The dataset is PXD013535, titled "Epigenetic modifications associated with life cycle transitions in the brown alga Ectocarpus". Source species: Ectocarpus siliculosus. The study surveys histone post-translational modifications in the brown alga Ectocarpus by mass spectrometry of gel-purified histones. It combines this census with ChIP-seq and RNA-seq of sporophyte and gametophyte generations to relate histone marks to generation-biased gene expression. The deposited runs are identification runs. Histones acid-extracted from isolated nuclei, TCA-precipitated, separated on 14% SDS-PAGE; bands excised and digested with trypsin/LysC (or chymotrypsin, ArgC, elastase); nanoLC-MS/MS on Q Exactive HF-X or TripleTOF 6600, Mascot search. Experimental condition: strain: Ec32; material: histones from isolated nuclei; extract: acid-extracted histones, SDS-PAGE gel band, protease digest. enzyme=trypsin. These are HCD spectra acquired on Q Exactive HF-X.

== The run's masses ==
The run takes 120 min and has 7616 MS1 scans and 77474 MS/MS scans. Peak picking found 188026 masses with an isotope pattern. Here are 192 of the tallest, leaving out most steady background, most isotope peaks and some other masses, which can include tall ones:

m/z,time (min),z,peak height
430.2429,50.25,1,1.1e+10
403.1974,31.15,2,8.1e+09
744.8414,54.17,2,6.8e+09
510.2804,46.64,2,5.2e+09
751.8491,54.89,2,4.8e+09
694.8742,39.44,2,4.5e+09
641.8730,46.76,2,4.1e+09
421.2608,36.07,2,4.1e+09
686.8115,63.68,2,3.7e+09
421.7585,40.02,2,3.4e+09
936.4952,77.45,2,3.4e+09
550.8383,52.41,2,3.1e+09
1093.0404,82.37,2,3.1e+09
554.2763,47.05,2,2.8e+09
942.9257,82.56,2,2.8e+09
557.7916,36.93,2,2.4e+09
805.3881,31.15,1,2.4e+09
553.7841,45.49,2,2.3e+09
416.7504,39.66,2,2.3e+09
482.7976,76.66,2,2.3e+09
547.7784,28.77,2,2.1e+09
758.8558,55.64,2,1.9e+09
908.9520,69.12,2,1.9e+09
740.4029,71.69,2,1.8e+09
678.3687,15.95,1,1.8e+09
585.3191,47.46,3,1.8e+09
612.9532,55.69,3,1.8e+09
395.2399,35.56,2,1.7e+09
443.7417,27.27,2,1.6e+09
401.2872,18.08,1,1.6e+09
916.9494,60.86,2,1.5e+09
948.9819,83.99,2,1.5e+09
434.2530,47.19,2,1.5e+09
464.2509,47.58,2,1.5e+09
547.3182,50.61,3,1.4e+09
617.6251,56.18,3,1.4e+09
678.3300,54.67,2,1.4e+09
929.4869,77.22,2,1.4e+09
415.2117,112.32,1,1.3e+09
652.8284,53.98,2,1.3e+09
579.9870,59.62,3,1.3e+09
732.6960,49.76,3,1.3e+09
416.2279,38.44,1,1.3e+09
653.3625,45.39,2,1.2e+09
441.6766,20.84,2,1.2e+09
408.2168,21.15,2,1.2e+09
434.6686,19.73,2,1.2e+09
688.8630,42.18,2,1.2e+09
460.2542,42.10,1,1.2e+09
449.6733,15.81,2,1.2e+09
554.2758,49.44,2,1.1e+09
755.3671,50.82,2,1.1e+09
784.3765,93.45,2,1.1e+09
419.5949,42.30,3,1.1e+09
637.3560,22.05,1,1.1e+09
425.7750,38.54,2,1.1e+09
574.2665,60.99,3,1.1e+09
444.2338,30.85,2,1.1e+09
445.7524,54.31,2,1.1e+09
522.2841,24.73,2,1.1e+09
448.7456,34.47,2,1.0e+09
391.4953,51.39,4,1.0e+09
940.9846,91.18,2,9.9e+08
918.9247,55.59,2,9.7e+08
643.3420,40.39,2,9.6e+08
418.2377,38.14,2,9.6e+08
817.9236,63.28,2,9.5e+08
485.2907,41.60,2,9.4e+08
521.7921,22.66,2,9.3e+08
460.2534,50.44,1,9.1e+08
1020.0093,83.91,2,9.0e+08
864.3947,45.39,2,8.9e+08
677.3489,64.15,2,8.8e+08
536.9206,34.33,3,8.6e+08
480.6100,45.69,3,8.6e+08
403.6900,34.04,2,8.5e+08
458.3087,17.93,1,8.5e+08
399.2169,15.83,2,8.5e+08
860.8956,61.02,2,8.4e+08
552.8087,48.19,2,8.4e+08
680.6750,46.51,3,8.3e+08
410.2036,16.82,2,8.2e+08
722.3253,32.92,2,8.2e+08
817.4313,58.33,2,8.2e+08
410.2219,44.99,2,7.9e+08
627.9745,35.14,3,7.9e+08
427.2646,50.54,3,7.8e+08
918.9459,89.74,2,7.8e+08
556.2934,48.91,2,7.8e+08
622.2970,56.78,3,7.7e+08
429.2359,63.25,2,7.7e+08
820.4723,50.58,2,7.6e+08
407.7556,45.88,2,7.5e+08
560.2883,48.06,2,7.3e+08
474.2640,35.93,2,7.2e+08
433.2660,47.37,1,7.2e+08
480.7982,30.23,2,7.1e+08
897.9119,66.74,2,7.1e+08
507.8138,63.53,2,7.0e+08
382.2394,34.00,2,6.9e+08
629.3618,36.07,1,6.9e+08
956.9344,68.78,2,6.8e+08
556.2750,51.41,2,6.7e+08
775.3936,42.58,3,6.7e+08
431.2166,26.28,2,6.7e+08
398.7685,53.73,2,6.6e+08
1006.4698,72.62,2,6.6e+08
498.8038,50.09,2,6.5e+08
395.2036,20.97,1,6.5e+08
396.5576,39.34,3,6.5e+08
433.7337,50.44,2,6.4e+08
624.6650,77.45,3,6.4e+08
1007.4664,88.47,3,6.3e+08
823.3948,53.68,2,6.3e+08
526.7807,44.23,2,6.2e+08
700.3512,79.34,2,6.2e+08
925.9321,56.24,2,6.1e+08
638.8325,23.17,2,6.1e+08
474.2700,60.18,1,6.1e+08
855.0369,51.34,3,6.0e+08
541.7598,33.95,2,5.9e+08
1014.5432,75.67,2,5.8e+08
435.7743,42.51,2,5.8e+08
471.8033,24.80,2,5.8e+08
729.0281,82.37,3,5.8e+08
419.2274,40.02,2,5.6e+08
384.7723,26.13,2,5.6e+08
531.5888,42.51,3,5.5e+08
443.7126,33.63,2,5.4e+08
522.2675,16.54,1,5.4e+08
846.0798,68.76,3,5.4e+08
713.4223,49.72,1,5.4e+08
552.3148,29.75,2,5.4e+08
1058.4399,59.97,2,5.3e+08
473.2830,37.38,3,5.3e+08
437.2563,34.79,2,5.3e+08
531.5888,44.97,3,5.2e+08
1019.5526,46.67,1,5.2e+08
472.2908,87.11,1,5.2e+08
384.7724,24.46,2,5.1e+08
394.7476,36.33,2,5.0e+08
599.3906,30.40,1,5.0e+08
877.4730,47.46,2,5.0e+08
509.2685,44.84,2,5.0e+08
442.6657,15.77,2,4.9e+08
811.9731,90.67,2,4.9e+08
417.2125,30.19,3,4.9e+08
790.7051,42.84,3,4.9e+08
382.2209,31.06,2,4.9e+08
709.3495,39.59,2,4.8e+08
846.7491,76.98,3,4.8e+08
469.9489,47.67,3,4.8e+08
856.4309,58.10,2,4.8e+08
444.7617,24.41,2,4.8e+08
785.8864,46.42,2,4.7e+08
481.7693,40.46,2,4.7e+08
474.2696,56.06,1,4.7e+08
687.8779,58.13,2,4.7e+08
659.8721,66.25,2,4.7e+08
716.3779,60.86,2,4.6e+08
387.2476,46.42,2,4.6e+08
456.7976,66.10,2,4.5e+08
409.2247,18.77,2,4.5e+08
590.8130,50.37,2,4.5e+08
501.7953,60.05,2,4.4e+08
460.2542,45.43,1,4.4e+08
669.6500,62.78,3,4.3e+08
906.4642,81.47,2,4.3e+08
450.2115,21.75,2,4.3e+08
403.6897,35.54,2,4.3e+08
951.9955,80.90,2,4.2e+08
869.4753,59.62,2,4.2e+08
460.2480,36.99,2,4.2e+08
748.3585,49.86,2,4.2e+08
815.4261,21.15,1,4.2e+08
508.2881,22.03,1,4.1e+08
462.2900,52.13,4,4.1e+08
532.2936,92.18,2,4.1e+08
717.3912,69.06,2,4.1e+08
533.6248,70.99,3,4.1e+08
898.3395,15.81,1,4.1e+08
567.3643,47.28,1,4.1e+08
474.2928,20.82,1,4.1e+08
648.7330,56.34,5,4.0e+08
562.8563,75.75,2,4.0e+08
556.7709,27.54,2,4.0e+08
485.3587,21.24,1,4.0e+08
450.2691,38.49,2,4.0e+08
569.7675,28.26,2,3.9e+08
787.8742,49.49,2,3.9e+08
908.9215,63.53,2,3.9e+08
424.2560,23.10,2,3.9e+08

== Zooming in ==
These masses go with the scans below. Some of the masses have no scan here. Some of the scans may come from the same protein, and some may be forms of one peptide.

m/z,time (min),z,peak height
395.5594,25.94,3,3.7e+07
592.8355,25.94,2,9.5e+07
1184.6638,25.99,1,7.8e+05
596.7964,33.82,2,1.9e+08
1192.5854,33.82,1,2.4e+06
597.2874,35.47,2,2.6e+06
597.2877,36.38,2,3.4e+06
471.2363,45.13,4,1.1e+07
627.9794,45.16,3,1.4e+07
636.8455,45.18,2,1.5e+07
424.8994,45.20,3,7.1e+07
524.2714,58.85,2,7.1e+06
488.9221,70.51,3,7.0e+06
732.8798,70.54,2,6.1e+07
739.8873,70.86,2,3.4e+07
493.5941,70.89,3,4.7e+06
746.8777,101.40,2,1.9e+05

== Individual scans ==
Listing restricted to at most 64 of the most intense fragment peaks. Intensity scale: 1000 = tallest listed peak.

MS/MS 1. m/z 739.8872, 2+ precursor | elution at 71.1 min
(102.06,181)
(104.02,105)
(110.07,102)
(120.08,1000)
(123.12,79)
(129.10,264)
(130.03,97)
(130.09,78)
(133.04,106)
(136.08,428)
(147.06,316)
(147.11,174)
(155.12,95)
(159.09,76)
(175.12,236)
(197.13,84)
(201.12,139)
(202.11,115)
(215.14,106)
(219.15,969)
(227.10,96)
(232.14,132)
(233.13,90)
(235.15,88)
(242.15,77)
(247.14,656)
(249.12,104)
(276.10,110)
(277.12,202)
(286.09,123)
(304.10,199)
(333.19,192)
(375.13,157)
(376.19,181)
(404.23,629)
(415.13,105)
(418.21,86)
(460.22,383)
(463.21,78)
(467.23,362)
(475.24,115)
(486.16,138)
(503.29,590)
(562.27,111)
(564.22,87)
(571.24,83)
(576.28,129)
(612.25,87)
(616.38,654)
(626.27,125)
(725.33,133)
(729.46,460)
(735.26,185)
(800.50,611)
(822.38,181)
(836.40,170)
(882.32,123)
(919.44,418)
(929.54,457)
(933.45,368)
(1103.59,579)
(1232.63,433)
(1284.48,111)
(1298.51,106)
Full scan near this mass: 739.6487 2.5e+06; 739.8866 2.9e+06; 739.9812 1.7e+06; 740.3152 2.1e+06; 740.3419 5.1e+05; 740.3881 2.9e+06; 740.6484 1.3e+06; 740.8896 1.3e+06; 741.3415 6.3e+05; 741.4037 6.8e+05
Marked peaks: 175.12 is y1, 232.14 is y2, 333.19 is y3, 404.23 is y4, 503.29 is y5, 616.38 is y6, 729.46 is y7, 800.50 is y8, 929.54 is y9, 1103.59 is y10, 1232.63 is y11, 247.14 is b2, 376.19 is b3, 219.15 is a2, 249.12 is internal FE-CO, 276.10 is internal EC(+71.04)-CO, 277.12 is internal FE, 286.09 is internal EC(+71.04)-H2O, 304.10 is internal EC(+71.04), 375.13 is internal C(+71.04)EA, 102.06 is imm. E, 120.08 is imm. F
Peptide: VFEC(+71.04)EALLVATGR
Probability correct: 90%
From: Mercuric reductase A (Esi_0098_0083, D7G9I3)

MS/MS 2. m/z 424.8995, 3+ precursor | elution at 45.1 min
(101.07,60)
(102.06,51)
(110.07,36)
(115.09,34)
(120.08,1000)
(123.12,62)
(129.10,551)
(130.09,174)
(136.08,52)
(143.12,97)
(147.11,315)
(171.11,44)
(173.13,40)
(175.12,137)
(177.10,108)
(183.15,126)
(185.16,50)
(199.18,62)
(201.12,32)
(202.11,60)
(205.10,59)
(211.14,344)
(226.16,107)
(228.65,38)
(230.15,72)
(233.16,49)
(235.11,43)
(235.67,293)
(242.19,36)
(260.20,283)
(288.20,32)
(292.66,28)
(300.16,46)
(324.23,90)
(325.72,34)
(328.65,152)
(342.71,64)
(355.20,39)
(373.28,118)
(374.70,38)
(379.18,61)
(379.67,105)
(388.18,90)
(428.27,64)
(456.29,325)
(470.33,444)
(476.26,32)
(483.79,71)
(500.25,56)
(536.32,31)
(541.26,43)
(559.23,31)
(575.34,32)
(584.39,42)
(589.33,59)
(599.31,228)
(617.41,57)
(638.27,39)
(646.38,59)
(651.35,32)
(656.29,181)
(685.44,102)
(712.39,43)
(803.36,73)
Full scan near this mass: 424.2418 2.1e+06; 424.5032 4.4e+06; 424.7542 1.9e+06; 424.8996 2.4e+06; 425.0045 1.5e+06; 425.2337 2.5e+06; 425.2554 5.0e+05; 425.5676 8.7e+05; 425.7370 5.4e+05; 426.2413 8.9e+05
Marked peaks: 147.11 is y1, 260.20 is y2, 373.28 is y3, 470.33 is y4, 235.67 is y4^2, 617.41 is y5, 226.16 is b2, 355.20 is b3, 541.26 is b5, 656.29 is b6, 328.65 is b6^2, 803.36 is b7, 129.10 is y1-H2O, 130.09 is y1-NH3, 242.19 is y2-H2O, 183.15 is internal PL-CO, 211.14 is internal PL, 324.23 is internal PLI, 102.06 is imm. E, 120.08 is imm. F
Peptide: PKEEGDFPLIK
Probability correct: 99%
From: Mercuric reductase A (Esi_0098_0083, D7G9I3)

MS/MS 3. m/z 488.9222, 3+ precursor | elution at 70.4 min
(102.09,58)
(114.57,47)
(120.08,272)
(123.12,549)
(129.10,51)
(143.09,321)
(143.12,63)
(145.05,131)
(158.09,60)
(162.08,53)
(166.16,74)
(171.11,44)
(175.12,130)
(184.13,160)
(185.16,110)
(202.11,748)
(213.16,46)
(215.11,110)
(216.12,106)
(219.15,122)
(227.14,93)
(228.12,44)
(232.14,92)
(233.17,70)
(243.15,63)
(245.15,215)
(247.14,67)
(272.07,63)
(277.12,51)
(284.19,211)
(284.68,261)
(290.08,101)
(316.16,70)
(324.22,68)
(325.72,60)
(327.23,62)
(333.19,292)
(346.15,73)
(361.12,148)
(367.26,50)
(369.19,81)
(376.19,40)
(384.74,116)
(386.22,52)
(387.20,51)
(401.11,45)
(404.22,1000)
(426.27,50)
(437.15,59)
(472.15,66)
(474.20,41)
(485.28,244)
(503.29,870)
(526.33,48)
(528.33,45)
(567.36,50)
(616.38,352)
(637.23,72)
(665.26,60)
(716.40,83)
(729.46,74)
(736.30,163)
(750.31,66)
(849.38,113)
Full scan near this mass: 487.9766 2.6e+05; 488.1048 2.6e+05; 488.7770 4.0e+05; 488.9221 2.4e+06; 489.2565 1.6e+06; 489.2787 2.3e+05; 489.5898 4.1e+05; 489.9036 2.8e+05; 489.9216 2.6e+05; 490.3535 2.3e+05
Relative to scan 1, this peptide measures about 14.02 Da lighter. The peaks in common include scan 1's b3, y1, y2, y3, y4, y5, y6 and y7.
Marked peaks: 175.12 is y1, 232.14 is y2, 333.19 is y3, 404.22 is y4, 503.29 is y5, 616.38 is y6, 729.46 is y7, 247.14 is b2, 376.19 is b3, 665.26 is b5, 736.30 is b6, 849.38 is b7, 158.09 is y1-NH3, 215.11 is y2-NH3, 316.16 is y3-NH3, 386.22 is y4-H2O, 387.20 is y4-NH3, 485.28 is y5-H2O, 243.15 is y5-H2O^2, 219.15 is a2, 143.12 is internal VA-CO, 171.11 is internal VA, 185.16 is internal LV-CO, 213.16 is internal LV, 272.07 is internal EC(+57.02)-H2O, 277.12 is internal FE, 290.08 is internal EC(+57.02), 361.12 is internal C(+57.02)EA, 437.15 is internal FEC(+57.02), 474.20 is internal C(+57.02)EAL, 120.08 is imm. F
Peptide: VFEC(+57.02)EALLVATGR
Probability correct: 99%
From: Mercuric reductase A (Esi_0098_0083, D7G9I3)

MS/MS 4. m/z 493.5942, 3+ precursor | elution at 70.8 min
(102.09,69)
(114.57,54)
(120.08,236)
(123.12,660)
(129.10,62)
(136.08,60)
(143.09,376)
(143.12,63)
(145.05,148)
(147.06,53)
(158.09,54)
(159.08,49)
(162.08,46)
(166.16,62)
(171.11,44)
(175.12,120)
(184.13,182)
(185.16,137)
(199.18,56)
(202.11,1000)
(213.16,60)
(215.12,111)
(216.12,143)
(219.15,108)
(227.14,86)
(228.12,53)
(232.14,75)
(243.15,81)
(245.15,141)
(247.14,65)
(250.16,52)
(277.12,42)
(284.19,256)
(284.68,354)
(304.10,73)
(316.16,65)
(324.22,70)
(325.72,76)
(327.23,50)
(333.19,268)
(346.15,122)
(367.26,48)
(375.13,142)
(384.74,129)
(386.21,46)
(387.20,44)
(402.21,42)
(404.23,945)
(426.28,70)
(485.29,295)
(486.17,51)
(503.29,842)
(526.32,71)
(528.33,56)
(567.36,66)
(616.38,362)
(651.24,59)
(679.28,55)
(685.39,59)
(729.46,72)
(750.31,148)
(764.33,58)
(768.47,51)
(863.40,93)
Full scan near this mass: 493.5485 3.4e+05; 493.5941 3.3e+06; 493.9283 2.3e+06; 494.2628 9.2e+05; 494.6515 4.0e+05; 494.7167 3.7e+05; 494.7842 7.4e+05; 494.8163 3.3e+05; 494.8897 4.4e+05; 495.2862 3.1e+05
Same neutral mass as scan 1, in a different charge state and at about the same time. Recurring here: that scan's b2, y1, y2, y3, y4, y5, y6 and y7.
Marked peaks: 175.12 is y1, 232.14 is y2, 333.19 is y3, 404.23 is y4, 503.29 is y5, 616.38 is y6, 729.46 is y7, 247.14 is b2, 679.28 is b5, 750.31 is b6, 863.40 is b7, 158.09 is y1-NH3, 215.12 is y2-NH3, 316.16 is y3-NH3, 386.21 is y4-H2O, 387.20 is y4-NH3, 485.29 is y5-H2O, 243.15 is y5-H2O^2, 219.15 is a2, 143.12 is internal VA-CO, 159.08 is internal TG, 171.11 is internal VA, 185.16 is internal LV-CO, 213.16 is internal LV, 277.12 is internal FE, 304.10 is internal EC(+71.04), 375.13 is internal C(+71.04)EA, 120.08 is imm. F
Peptide: VFEC(+71.04)EALLVATGR
Probability correct: 70%
From: Mercuric reductase A (Esi_0098_0083, D7G9I3), if the peptide is right

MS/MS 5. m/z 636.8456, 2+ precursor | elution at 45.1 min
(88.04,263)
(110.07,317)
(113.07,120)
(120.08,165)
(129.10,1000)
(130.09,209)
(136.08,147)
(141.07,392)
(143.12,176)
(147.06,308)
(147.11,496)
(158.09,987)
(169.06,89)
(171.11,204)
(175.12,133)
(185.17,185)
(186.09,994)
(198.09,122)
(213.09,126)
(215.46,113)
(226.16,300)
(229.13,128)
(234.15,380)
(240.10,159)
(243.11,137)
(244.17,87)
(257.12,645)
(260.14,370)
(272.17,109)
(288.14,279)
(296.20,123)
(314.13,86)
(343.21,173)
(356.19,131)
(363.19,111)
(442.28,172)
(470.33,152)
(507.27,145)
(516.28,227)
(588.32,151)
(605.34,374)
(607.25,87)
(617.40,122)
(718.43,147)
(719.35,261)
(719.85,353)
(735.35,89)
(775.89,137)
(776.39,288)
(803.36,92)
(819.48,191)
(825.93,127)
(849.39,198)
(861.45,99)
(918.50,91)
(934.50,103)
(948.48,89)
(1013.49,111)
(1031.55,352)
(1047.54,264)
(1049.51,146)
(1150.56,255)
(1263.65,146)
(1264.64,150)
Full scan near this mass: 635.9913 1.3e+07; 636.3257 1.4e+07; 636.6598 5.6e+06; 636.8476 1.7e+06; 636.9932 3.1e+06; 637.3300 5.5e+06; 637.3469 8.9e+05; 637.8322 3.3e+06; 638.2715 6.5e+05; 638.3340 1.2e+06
The same neutral mass as scan 2, at another charge and at about the same time. Recurring here: scan 2's b2, b7, y1, y4 and y5.
Marked peaks: 147.11 is y1, 470.33 is y4, 617.40 is y5, 918.50 is y8, 1047.54 is y9, 588.32 is y10^2, 226.16 is b2, 803.36 is b7, 1013.49 is b9, 129.10 is y1-H2O, 130.09 is y1-NH3, 88.04 is imm. D, 120.08 is imm. F
Peptide: PKEEGDFPLIK
Probability correct: 90%
From: Mercuric reductase A (Esi_0098_0083, D7G9I3)

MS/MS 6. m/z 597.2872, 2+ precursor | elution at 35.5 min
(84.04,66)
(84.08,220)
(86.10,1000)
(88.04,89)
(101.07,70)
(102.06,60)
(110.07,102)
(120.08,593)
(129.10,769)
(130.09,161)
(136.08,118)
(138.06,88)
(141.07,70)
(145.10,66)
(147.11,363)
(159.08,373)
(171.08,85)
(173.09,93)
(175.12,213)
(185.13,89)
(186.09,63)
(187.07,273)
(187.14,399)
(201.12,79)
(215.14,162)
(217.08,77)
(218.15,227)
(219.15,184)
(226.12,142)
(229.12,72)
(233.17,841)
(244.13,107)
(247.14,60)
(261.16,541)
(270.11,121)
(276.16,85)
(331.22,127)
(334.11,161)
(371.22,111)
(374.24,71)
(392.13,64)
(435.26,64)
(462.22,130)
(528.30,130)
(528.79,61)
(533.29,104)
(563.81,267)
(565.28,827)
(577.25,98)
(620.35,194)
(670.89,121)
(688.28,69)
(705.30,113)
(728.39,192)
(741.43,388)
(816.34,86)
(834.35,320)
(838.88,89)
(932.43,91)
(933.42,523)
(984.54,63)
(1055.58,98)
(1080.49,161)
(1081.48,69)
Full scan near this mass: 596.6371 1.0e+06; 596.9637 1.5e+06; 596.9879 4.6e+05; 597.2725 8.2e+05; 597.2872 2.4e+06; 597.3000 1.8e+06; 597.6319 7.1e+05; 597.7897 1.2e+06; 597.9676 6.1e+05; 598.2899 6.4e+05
Marked peaks: 147.11 is y1, 276.16 is y2, 462.22 is y4, 577.25 is y5, 834.35 is y7, 933.42 is y8, 1080.49 is y9, 261.16 is b2, 129.10 is y1-H2O, 130.09 is y1-NH3, 688.28 is y6-NH3, 816.34 is y7-H2O, 233.17 is a2, 84.04 is imm. E-H2O, 84.08 is imm. K-NH3, 86.10 is imm. L/I, 88.04 is imm. D, 101.07 is imm. Q, 102.06 is imm. E, 120.08 is imm. F
Peptide: IFVEQDGQ(+0.98)EK
Probability correct: 95%
From: Mercuric reductase A (Esi_0098_0083, D7G9I3)

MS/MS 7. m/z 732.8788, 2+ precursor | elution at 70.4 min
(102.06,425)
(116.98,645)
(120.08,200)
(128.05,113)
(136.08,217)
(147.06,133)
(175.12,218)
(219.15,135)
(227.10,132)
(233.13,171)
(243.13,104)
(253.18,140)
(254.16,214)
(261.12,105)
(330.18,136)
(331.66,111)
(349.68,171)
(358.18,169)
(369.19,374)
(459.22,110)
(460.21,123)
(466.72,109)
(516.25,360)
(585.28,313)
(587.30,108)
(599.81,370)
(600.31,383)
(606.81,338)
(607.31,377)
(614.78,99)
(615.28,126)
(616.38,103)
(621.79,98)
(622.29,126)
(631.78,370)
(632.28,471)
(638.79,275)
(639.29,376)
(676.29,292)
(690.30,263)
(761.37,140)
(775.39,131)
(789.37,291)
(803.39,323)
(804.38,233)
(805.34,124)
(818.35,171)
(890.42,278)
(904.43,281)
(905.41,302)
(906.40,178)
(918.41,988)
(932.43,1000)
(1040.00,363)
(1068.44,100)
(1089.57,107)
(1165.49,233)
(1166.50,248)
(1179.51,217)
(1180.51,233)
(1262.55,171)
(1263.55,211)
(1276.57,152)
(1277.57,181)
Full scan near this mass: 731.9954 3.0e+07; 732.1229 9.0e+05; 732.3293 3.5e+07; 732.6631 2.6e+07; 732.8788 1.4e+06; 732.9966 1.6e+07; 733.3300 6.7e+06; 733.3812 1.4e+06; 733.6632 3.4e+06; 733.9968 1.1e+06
Against scan 1, the neutral mass is about 14.02 Da lighter. The peaks in common include that scan's y1 and y6. Shifted by that mass: scan 1's y10 to 1089.57.
Marked peaks: 175.12 is y1, 616.38 is y6, 1089.57 is y10, 358.18 is b3-H2O, 219.15 is a2, 102.06 is imm. E, 120.08 is imm. F
Peptide: VFEC(+57.02)EALLVATGR
Probability correct: 65%
From: Mercuric reductase A (Esi_0098_0083, D7G9I3), if the peptide is right

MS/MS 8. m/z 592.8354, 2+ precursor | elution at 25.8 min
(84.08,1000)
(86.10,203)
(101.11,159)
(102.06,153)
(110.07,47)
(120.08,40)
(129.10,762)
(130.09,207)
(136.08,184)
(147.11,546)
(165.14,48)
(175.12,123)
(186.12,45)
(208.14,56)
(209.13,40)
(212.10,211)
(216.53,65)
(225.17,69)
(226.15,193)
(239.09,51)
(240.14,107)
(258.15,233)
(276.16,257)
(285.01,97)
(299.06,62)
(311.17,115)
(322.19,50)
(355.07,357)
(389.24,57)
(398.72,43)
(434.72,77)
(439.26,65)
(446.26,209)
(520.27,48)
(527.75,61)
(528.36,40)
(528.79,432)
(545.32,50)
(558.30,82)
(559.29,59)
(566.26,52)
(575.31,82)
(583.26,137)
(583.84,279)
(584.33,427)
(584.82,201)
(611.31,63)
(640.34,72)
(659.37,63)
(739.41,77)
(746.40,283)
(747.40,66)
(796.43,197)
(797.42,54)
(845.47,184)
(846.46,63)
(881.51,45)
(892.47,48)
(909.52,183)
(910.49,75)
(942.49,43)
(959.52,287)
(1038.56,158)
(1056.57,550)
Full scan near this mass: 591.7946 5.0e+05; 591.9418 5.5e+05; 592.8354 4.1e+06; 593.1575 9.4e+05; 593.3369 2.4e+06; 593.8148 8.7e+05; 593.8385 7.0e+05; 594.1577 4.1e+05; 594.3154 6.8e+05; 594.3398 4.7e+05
Marked peaks: 147.11 is y1, 276.16 is y2, 389.24 is y3, 446.26 is y4, 545.32 is y5, 659.37 is y6, 746.40 is y7, 845.47 is y8, 959.52 is y9, 1056.57 is y10, 528.79 is y10^2, 226.15 is b2, 439.26 is b4, 640.34 is b6, 739.41 is b7, 796.43 is b8, 398.72 is b8^2, 909.52 is b9, 1038.56 is b10, 129.10 is y1-H2O, 130.09 is y1-NH3, 258.15 is y2-H2O, 942.49 is y9-NH3, 520.27 is y10-NH3^2, 208.14 is b2-H2O, 209.13 is b2-NH3, 322.19 is b3-H2O, 101.11 is a1, 212.10 is internal PN, 311.17 is internal PNV, 84.08 is imm. K-NH3, 86.10 is imm. L/I, 102.06 is imm. E
Peptide: KPNVSNVGLEK
Probability correct: 99%
From: Mercuric reductase A (Esi_0098_0083, D7G9I3)

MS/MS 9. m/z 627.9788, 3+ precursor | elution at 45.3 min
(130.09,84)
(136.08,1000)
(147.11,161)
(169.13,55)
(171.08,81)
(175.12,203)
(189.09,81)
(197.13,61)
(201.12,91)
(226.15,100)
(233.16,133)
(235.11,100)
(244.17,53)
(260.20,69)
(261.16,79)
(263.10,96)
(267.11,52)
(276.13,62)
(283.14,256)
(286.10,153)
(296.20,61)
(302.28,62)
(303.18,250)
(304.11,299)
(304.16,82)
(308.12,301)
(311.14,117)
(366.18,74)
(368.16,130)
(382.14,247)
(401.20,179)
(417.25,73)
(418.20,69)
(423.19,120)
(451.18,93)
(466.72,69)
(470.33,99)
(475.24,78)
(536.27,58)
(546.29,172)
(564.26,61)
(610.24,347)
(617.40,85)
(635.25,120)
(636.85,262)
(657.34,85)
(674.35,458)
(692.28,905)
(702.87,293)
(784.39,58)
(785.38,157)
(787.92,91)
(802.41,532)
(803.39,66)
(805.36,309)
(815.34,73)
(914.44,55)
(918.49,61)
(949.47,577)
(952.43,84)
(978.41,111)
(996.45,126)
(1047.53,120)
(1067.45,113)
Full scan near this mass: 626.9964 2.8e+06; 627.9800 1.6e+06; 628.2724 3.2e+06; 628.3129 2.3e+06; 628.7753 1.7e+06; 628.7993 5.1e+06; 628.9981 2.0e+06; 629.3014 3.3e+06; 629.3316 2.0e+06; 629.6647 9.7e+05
Compared with scan 2, the neutral mass is about 609.24 Da heavier. Shared peaks include scan 2's y1, y2, y4 and y5.
Marked peaks: 147.11 is y1, 260.20 is y2, 470.33 is y4, 617.40 is y5, 918.49 is y8, 1047.53 is y9, 636.85 is y11^2, 366.18 is b3, 610.24 is b5, 418.20 is b7^2, 130.09 is y1-NH3, 201.12 is a2
Peptide: VEHEDPKEEGDFPLIK
Probability correct: 90%
From: Mercuric reductase A (Esi_0098_0083, D7G9I3)

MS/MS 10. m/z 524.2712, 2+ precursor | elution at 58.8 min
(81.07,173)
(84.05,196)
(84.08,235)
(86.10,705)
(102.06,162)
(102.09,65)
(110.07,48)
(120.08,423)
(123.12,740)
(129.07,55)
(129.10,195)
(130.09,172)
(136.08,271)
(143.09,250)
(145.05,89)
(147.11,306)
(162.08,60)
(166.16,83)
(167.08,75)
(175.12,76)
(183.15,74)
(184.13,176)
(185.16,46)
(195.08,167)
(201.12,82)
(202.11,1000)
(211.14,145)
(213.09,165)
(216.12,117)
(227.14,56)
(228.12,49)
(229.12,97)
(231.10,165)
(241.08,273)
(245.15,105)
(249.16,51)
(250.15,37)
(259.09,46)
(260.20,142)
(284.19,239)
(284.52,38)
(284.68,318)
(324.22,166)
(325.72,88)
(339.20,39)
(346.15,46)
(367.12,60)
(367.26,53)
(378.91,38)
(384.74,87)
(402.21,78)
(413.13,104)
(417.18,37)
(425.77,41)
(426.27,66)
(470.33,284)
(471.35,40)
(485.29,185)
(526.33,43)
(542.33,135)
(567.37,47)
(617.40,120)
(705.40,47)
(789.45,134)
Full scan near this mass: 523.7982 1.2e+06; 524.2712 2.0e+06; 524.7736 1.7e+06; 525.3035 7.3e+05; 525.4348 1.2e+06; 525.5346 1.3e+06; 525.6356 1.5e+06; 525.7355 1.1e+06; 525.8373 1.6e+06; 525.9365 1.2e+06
Against scan 5, the neutral mass is about 225.15 Da lighter. The peaks in common include scan 5's y1, y4 and y5.
Marked peaks: 147.11 is y1, 260.20 is y2, 470.33 is y4, 617.40 is y5, 789.45 is y7, 259.09 is b2, 129.10 is y1-H2O, 130.09 is y1-NH3, 241.08 is b2-H2O, 413.13 is b4-H2O, 102.06 is a1, 231.10 is a2, 417.18 is internal GDFP, 84.05 is imm. E-H2O, 84.08 is imm. K-NH3, 86.10 is imm. L/I, 120.08 is imm. F
Peptide: EEGDFPLIK
Probability correct: 99%
From: Mercuric reductase A (Esi_0098_0083, D7G9I3)

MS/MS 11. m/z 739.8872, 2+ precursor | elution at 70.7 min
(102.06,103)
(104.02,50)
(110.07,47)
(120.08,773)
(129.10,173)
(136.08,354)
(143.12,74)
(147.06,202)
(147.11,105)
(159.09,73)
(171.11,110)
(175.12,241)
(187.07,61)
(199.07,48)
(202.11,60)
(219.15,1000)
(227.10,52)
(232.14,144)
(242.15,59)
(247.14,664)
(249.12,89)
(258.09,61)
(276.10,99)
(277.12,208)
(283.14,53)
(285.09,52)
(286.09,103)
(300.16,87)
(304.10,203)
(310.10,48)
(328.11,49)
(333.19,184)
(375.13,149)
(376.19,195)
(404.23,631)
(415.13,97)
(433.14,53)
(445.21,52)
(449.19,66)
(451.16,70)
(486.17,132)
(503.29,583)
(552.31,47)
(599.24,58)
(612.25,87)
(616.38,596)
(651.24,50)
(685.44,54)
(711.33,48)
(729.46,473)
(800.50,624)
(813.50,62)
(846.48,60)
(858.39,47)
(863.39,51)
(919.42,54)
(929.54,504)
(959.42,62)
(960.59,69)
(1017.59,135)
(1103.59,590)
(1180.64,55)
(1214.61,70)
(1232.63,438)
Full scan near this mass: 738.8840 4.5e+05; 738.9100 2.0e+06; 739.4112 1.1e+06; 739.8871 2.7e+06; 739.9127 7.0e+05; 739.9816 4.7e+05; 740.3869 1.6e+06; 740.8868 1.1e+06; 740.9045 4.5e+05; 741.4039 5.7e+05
Same precursor as scan 1 and at about the same time. Shared peaks include scan 1's y4, y5, y6, y7, y8, y9, y10 and y11.
Marked peaks: 175.12 is y1, 232.14 is y2, 333.19 is y3, 404.23 is y4, 503.29 is y5, 616.38 is y6, 729.46 is y7, 800.50 is y8, 929.54 is y9, 1103.59 is y10, 1232.63 is y11, 247.14 is b2, 376.19 is b3, 863.39 is b7, 1214.61 is y11-H2O, 219.15 is a2, 143.12 is internal VA-CO, 171.11 is internal VA, 249.12 is internal FE-CO, 276.10 is internal EC(+71.04)-CO, 277.12 is internal FE, 286.09 is internal EC(+71.04)-H2O, 304.10 is internal EC(+71.04), 375.13 is internal C(+71.04)EA, 415.13 is internal EC(+71.04)E-H2O, 433.14 is internal EC(+71.04)E, 451.16 is internal FEC(+71.04), 102.06 is imm. E, 120.08 is imm. F
Peptide: VFEC(+71.04)EALLVATGR
Probability correct: 90%
From: Mercuric reductase A (Esi_0098_0083, D7G9I3)

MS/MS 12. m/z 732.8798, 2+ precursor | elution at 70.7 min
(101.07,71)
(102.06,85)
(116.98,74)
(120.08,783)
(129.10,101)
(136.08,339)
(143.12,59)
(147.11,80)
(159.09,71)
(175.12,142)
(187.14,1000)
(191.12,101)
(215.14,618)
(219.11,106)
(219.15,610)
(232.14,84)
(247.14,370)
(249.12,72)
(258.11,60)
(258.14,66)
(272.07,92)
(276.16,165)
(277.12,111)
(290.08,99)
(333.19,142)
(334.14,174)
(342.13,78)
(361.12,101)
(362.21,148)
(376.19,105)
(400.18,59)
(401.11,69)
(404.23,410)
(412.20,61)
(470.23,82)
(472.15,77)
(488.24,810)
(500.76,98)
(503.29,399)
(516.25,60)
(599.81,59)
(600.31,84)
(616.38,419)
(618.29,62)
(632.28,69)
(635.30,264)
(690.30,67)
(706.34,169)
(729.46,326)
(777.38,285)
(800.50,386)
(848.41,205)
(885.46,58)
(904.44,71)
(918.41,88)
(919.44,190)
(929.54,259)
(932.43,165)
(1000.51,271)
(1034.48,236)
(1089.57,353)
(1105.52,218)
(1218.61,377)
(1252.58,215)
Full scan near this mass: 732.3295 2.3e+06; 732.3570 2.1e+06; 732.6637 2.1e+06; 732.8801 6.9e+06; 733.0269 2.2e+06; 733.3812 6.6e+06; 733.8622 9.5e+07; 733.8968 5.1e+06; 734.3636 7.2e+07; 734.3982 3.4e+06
The same neutral mass as scan 3, in a different charge state and at about the same time. The peaks in common include that scan's b3, y1, y2, y3, y4, y5, y6 and y7.
Marked peaks: 175.12 is y1, 232.14 is y2, 333.19 is y3, 404.23 is y4, 503.29 is y5, 616.38 is y6, 729.46 is y7, 800.50 is y8, 929.54 is y9, 1089.57 is y10, 1218.61 is y11, 247.14 is b2, 376.19 is b3, 219.15 is a2, 361.12 is internal C(+57.02)EA, 102.06 is imm. E, 120.08 is imm. F
Peptide: VFEC(+57.02)EALLVATGR
Probability correct: 99%
From: Mercuric reductase A (Esi_0098_0083, D7G9I3)
Probable co-eluting peptide: TLFADAAAAFPDEK (2+), giving 147.11 is y1, 215.14 is b2, 276.16 is y2, 362.21 is b3, 488.24 is y4, 635.30 is y5, 706.34 is y6, 777.38 is y7, 848.41 is y8, 1034.48 is y10, 1105.52 is y11, 1252.58 is y12

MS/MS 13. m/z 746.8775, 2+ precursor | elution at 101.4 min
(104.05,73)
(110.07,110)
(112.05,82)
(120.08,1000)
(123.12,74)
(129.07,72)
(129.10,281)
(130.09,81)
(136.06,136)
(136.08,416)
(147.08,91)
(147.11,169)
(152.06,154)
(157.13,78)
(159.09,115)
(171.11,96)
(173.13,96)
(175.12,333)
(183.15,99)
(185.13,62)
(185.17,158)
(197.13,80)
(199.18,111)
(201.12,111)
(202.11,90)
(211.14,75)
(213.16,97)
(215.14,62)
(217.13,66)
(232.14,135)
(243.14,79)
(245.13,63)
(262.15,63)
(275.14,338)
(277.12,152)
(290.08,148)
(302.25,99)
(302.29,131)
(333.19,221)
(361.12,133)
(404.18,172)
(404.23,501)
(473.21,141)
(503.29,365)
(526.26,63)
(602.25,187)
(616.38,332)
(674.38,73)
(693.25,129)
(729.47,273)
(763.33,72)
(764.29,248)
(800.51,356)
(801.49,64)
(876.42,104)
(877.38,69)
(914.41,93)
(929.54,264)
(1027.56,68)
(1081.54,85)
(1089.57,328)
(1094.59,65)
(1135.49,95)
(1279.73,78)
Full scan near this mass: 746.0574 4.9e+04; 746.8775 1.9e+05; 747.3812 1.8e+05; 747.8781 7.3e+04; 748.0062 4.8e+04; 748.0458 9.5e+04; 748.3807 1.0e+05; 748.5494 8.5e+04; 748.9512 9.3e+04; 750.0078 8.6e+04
Relative to scan 12, this peptide measures about 28.00 Da heavier. Shared peaks include that scan's y3, y4, y5, y6, y7, y8, y9 and y10. Moved by the same mass: scan 12's b2 to 275.14, b3 to 404.18.
Marked peaks: 175.12 is y1, 232.14 is y2, 333.19 is y3, 404.23 is y4, 503.29 is y5, 616.38 is y6, 729.47 is y7, 800.51 is y8, 929.54 is y9, 1089.57 is y10, 275.14 is b2, 404.18 is b3, 693.25 is b5, 764.29 is b6, 877.38 is b7, 157.13 is internal AL-CO, 171.11 is internal VA, 185.13 is internal AL, 185.17 is internal LV-CO, 213.16 is internal LV, 277.12 is internal FE, 290.08 is internal EC(+57.02), 361.12 is internal C(+57.02)EA, 120.08 is imm. F
Peptide: (+27.99)-VFEC(+57.02)EALLVATGR
Probability correct: 90%
From: Mercuric reductase A (Esi_0098_0083, D7G9I3)

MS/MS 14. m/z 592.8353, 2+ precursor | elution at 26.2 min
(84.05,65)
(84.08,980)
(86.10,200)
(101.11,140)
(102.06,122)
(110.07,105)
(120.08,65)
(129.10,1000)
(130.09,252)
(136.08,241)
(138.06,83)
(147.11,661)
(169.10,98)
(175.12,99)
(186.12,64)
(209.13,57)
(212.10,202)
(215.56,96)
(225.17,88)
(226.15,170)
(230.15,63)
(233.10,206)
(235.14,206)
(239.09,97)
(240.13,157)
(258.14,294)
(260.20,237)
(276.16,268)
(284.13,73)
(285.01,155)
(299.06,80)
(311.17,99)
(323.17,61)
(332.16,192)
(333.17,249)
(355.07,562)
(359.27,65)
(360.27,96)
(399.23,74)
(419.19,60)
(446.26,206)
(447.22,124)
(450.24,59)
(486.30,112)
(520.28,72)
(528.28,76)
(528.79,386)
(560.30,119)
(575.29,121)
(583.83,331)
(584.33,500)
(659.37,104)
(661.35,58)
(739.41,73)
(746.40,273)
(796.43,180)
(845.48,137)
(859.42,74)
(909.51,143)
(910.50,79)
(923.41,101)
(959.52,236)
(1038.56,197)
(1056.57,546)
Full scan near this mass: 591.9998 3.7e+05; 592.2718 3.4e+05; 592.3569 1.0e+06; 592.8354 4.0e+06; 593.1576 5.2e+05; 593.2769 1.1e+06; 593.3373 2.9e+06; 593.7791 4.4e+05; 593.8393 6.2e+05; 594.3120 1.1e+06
The same precursor as scan 8 and at about the same time. The peaks in common include that scan's y2, y4, y6, y7, y8, y9, y10 and y10^2.
Marked peaks: 147.11 is y1, 276.16 is y2, 446.26 is y4, 659.37 is y6, 746.40 is y7, 845.48 is y8, 959.52 is y9, 1056.57 is y10, 528.79 is y10^2, 226.15 is b2, 739.41 is b7, 796.43 is b8, 909.51 is b9, 1038.56 is b10, 129.10 is y1-H2O, 130.09 is y1-NH3, 258.14 is y2-H2O, 520.28 is y10-NH3^2, 209.13 is b2-NH3, 323.17 is b3-NH3, 101.11 is a1, 583.83 is precursor-H2O^2, 584.33 is precursor-NH3^2, 212.10 is internal PN, 311.17 is internal PNV, 84.05 is imm. E-H2O, 84.08 is imm. K-NH3, 86.10 is imm. L/I, 102.06 is imm. E
Peptide: KPNVSNVGLEK
Probability correct: 99%
From: Mercuric reductase A (Esi_0098_0083, D7G9I3)

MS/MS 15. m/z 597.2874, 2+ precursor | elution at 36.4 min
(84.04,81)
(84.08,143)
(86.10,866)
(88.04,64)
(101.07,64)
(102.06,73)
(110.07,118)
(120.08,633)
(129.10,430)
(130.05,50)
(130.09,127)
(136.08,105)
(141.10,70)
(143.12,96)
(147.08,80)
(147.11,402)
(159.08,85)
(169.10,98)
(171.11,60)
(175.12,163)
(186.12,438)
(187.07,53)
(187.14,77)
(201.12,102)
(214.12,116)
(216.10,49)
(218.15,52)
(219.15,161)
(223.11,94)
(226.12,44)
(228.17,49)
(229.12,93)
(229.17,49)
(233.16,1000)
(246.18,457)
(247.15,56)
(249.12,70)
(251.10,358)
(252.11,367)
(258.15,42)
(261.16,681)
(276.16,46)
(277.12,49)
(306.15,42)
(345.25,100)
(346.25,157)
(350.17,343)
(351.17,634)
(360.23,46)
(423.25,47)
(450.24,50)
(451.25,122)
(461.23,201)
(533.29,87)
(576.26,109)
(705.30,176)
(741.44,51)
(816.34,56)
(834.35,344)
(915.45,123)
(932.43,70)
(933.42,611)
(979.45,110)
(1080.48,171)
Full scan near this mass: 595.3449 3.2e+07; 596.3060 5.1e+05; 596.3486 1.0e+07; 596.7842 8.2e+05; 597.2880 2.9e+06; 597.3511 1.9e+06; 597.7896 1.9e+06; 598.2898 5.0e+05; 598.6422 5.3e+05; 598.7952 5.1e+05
The same precursor as scan 6. A modification may sit on another residue here, which would move the fragments between the two sites. Shared peaks include scan 6's b2, y1, y2, y7, y8 and y9.
Marked peaks: 147.11 is y1, 276.16 is y2, 461.23 is y4, 576.26 is y5, 705.30 is y6, 834.35 is y7, 933.42 is y8, 1080.48 is y9, 261.16 is b2, 360.23 is b3, 129.10 is y1-H2O, 130.09 is y1-NH3, 258.15 is y2-H2O, 816.34 is y7-H2O, 233.16 is a2, 201.12 is internal VE-CO, 219.15 is internal FV-CO, 229.12 is internal VE, 247.15 is internal FV, 84.04 is imm. E-H2O, 84.08 is imm. K-NH3, 86.10 is imm. L/I, 88.04 is imm. D, 101.07 is imm. Q, 102.06 is imm. E, 120.08 is imm. F
Peptide: IFVEQ(+0.98)DGQEK
Probability correct: 99%
From: Mercuric reductase A (Esi_0098_0083, D7G9I3)

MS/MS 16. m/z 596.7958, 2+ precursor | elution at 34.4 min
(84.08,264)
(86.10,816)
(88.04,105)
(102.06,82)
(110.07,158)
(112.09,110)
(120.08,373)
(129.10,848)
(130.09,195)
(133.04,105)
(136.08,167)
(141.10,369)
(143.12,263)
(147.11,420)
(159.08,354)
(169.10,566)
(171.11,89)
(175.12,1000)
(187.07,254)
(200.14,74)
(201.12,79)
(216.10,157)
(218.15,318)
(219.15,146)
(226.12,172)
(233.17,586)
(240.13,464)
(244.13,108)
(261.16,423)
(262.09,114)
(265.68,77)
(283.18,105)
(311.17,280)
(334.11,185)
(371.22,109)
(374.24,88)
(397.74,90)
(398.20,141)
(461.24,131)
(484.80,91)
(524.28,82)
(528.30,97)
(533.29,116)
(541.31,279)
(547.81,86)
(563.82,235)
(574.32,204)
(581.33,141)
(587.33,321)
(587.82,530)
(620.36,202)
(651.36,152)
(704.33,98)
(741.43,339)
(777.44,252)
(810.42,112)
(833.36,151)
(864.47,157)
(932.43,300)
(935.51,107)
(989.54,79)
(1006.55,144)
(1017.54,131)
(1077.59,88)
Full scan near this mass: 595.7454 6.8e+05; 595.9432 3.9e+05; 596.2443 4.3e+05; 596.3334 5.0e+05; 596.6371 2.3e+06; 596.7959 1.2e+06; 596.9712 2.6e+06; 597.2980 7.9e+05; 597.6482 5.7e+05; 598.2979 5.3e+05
Compared with scan 6, this peptide measures about 0.98 Da lighter. The peaks in common include scan 6's b2 and y1. Moved by the same mass: that scan's y4 to 461.24, y7 to 833.36, y8 to 932.43.
Marked peaks: 147.11 is y1, 461.24 is y4, 704.33 is y6, 833.36 is y7, 932.43 is y8, 261.16 is b2, 129.10 is y1-H2O, 130.09 is y1-NH3, 233.17 is a2, 84.08 is imm. K-NH3, 86.10 is imm. L/I, 88.04 is imm. D, 102.06 is imm. E, 120.08 is imm. F
Peptide: IFVEQDGQEK
Probability correct: 99%
From: Mercuric reductase A (Esi_0098_0083, D7G9I3)

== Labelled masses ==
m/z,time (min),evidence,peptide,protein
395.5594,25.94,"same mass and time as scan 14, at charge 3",KPNVSNVGLEK,Mercuric reductase A (D7G9I3)
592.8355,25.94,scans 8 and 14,KPNVSNVGLEK,Mercuric reductase A (D7G9I3)
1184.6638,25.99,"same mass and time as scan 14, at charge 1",KPNVSNVGLEK,Mercuric reductase A (D7G9I3)
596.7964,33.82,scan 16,IFVEQDGQEK,Mercuric reductase A (D7G9I3)
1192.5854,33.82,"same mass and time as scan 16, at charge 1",IFVEQDGQEK,Mercuric reductase A (D7G9I3)
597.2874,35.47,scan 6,IFVEQDGQ(+0.98)EK,Mercuric reductase A (D7G9I3)
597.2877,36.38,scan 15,IFVEQ(+0.98)DGQEK,Mercuric reductase A (D7G9I3)
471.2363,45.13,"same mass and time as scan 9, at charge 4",VEHEDPKEEGDFPLIK,Mercuric reductase A (D7G9I3)
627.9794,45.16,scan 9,VEHEDPKEEGDFPLIK,Mercuric reductase A (D7G9I3)
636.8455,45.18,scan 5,PKEEGDFPLIK,Mercuric reductase A (D7G9I3)
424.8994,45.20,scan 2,PKEEGDFPLIK,Mercuric reductase A (D7G9I3)
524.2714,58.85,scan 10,EEGDFPLIK,Mercuric reductase A (D7G9I3)
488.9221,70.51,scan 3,VFEC(+57.02)EALLVATGR,Mercuric reductase A (D7G9I3)
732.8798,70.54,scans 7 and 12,VFEC(+57.02)EALLVATGR,Mercuric reductase A (D7G9I3)
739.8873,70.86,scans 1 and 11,VFEC(+71.04)EALLVATGR,Mercuric reductase A (D7G9I3)
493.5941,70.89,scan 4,VFEC(+71.04)EALLVATGR (uncertain),"Mercuric reductase A (D7G9I3), if the peptide is right"
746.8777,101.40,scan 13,(+27.99)-VFEC(+57.02)EALLVATGR,Mercuric reductase A (D7G9I3)

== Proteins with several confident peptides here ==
- Scans 1, 2, 3, 5, 6, 8, 9, 10, 11, 12, 13, 14, 15 and 16: 6 peptides of Mercuric reductase A (Esi_0098_0083, D7G9I3). These scans cover residues 153-202 of its 399 residues. Scans 4 and 7 may belong here too.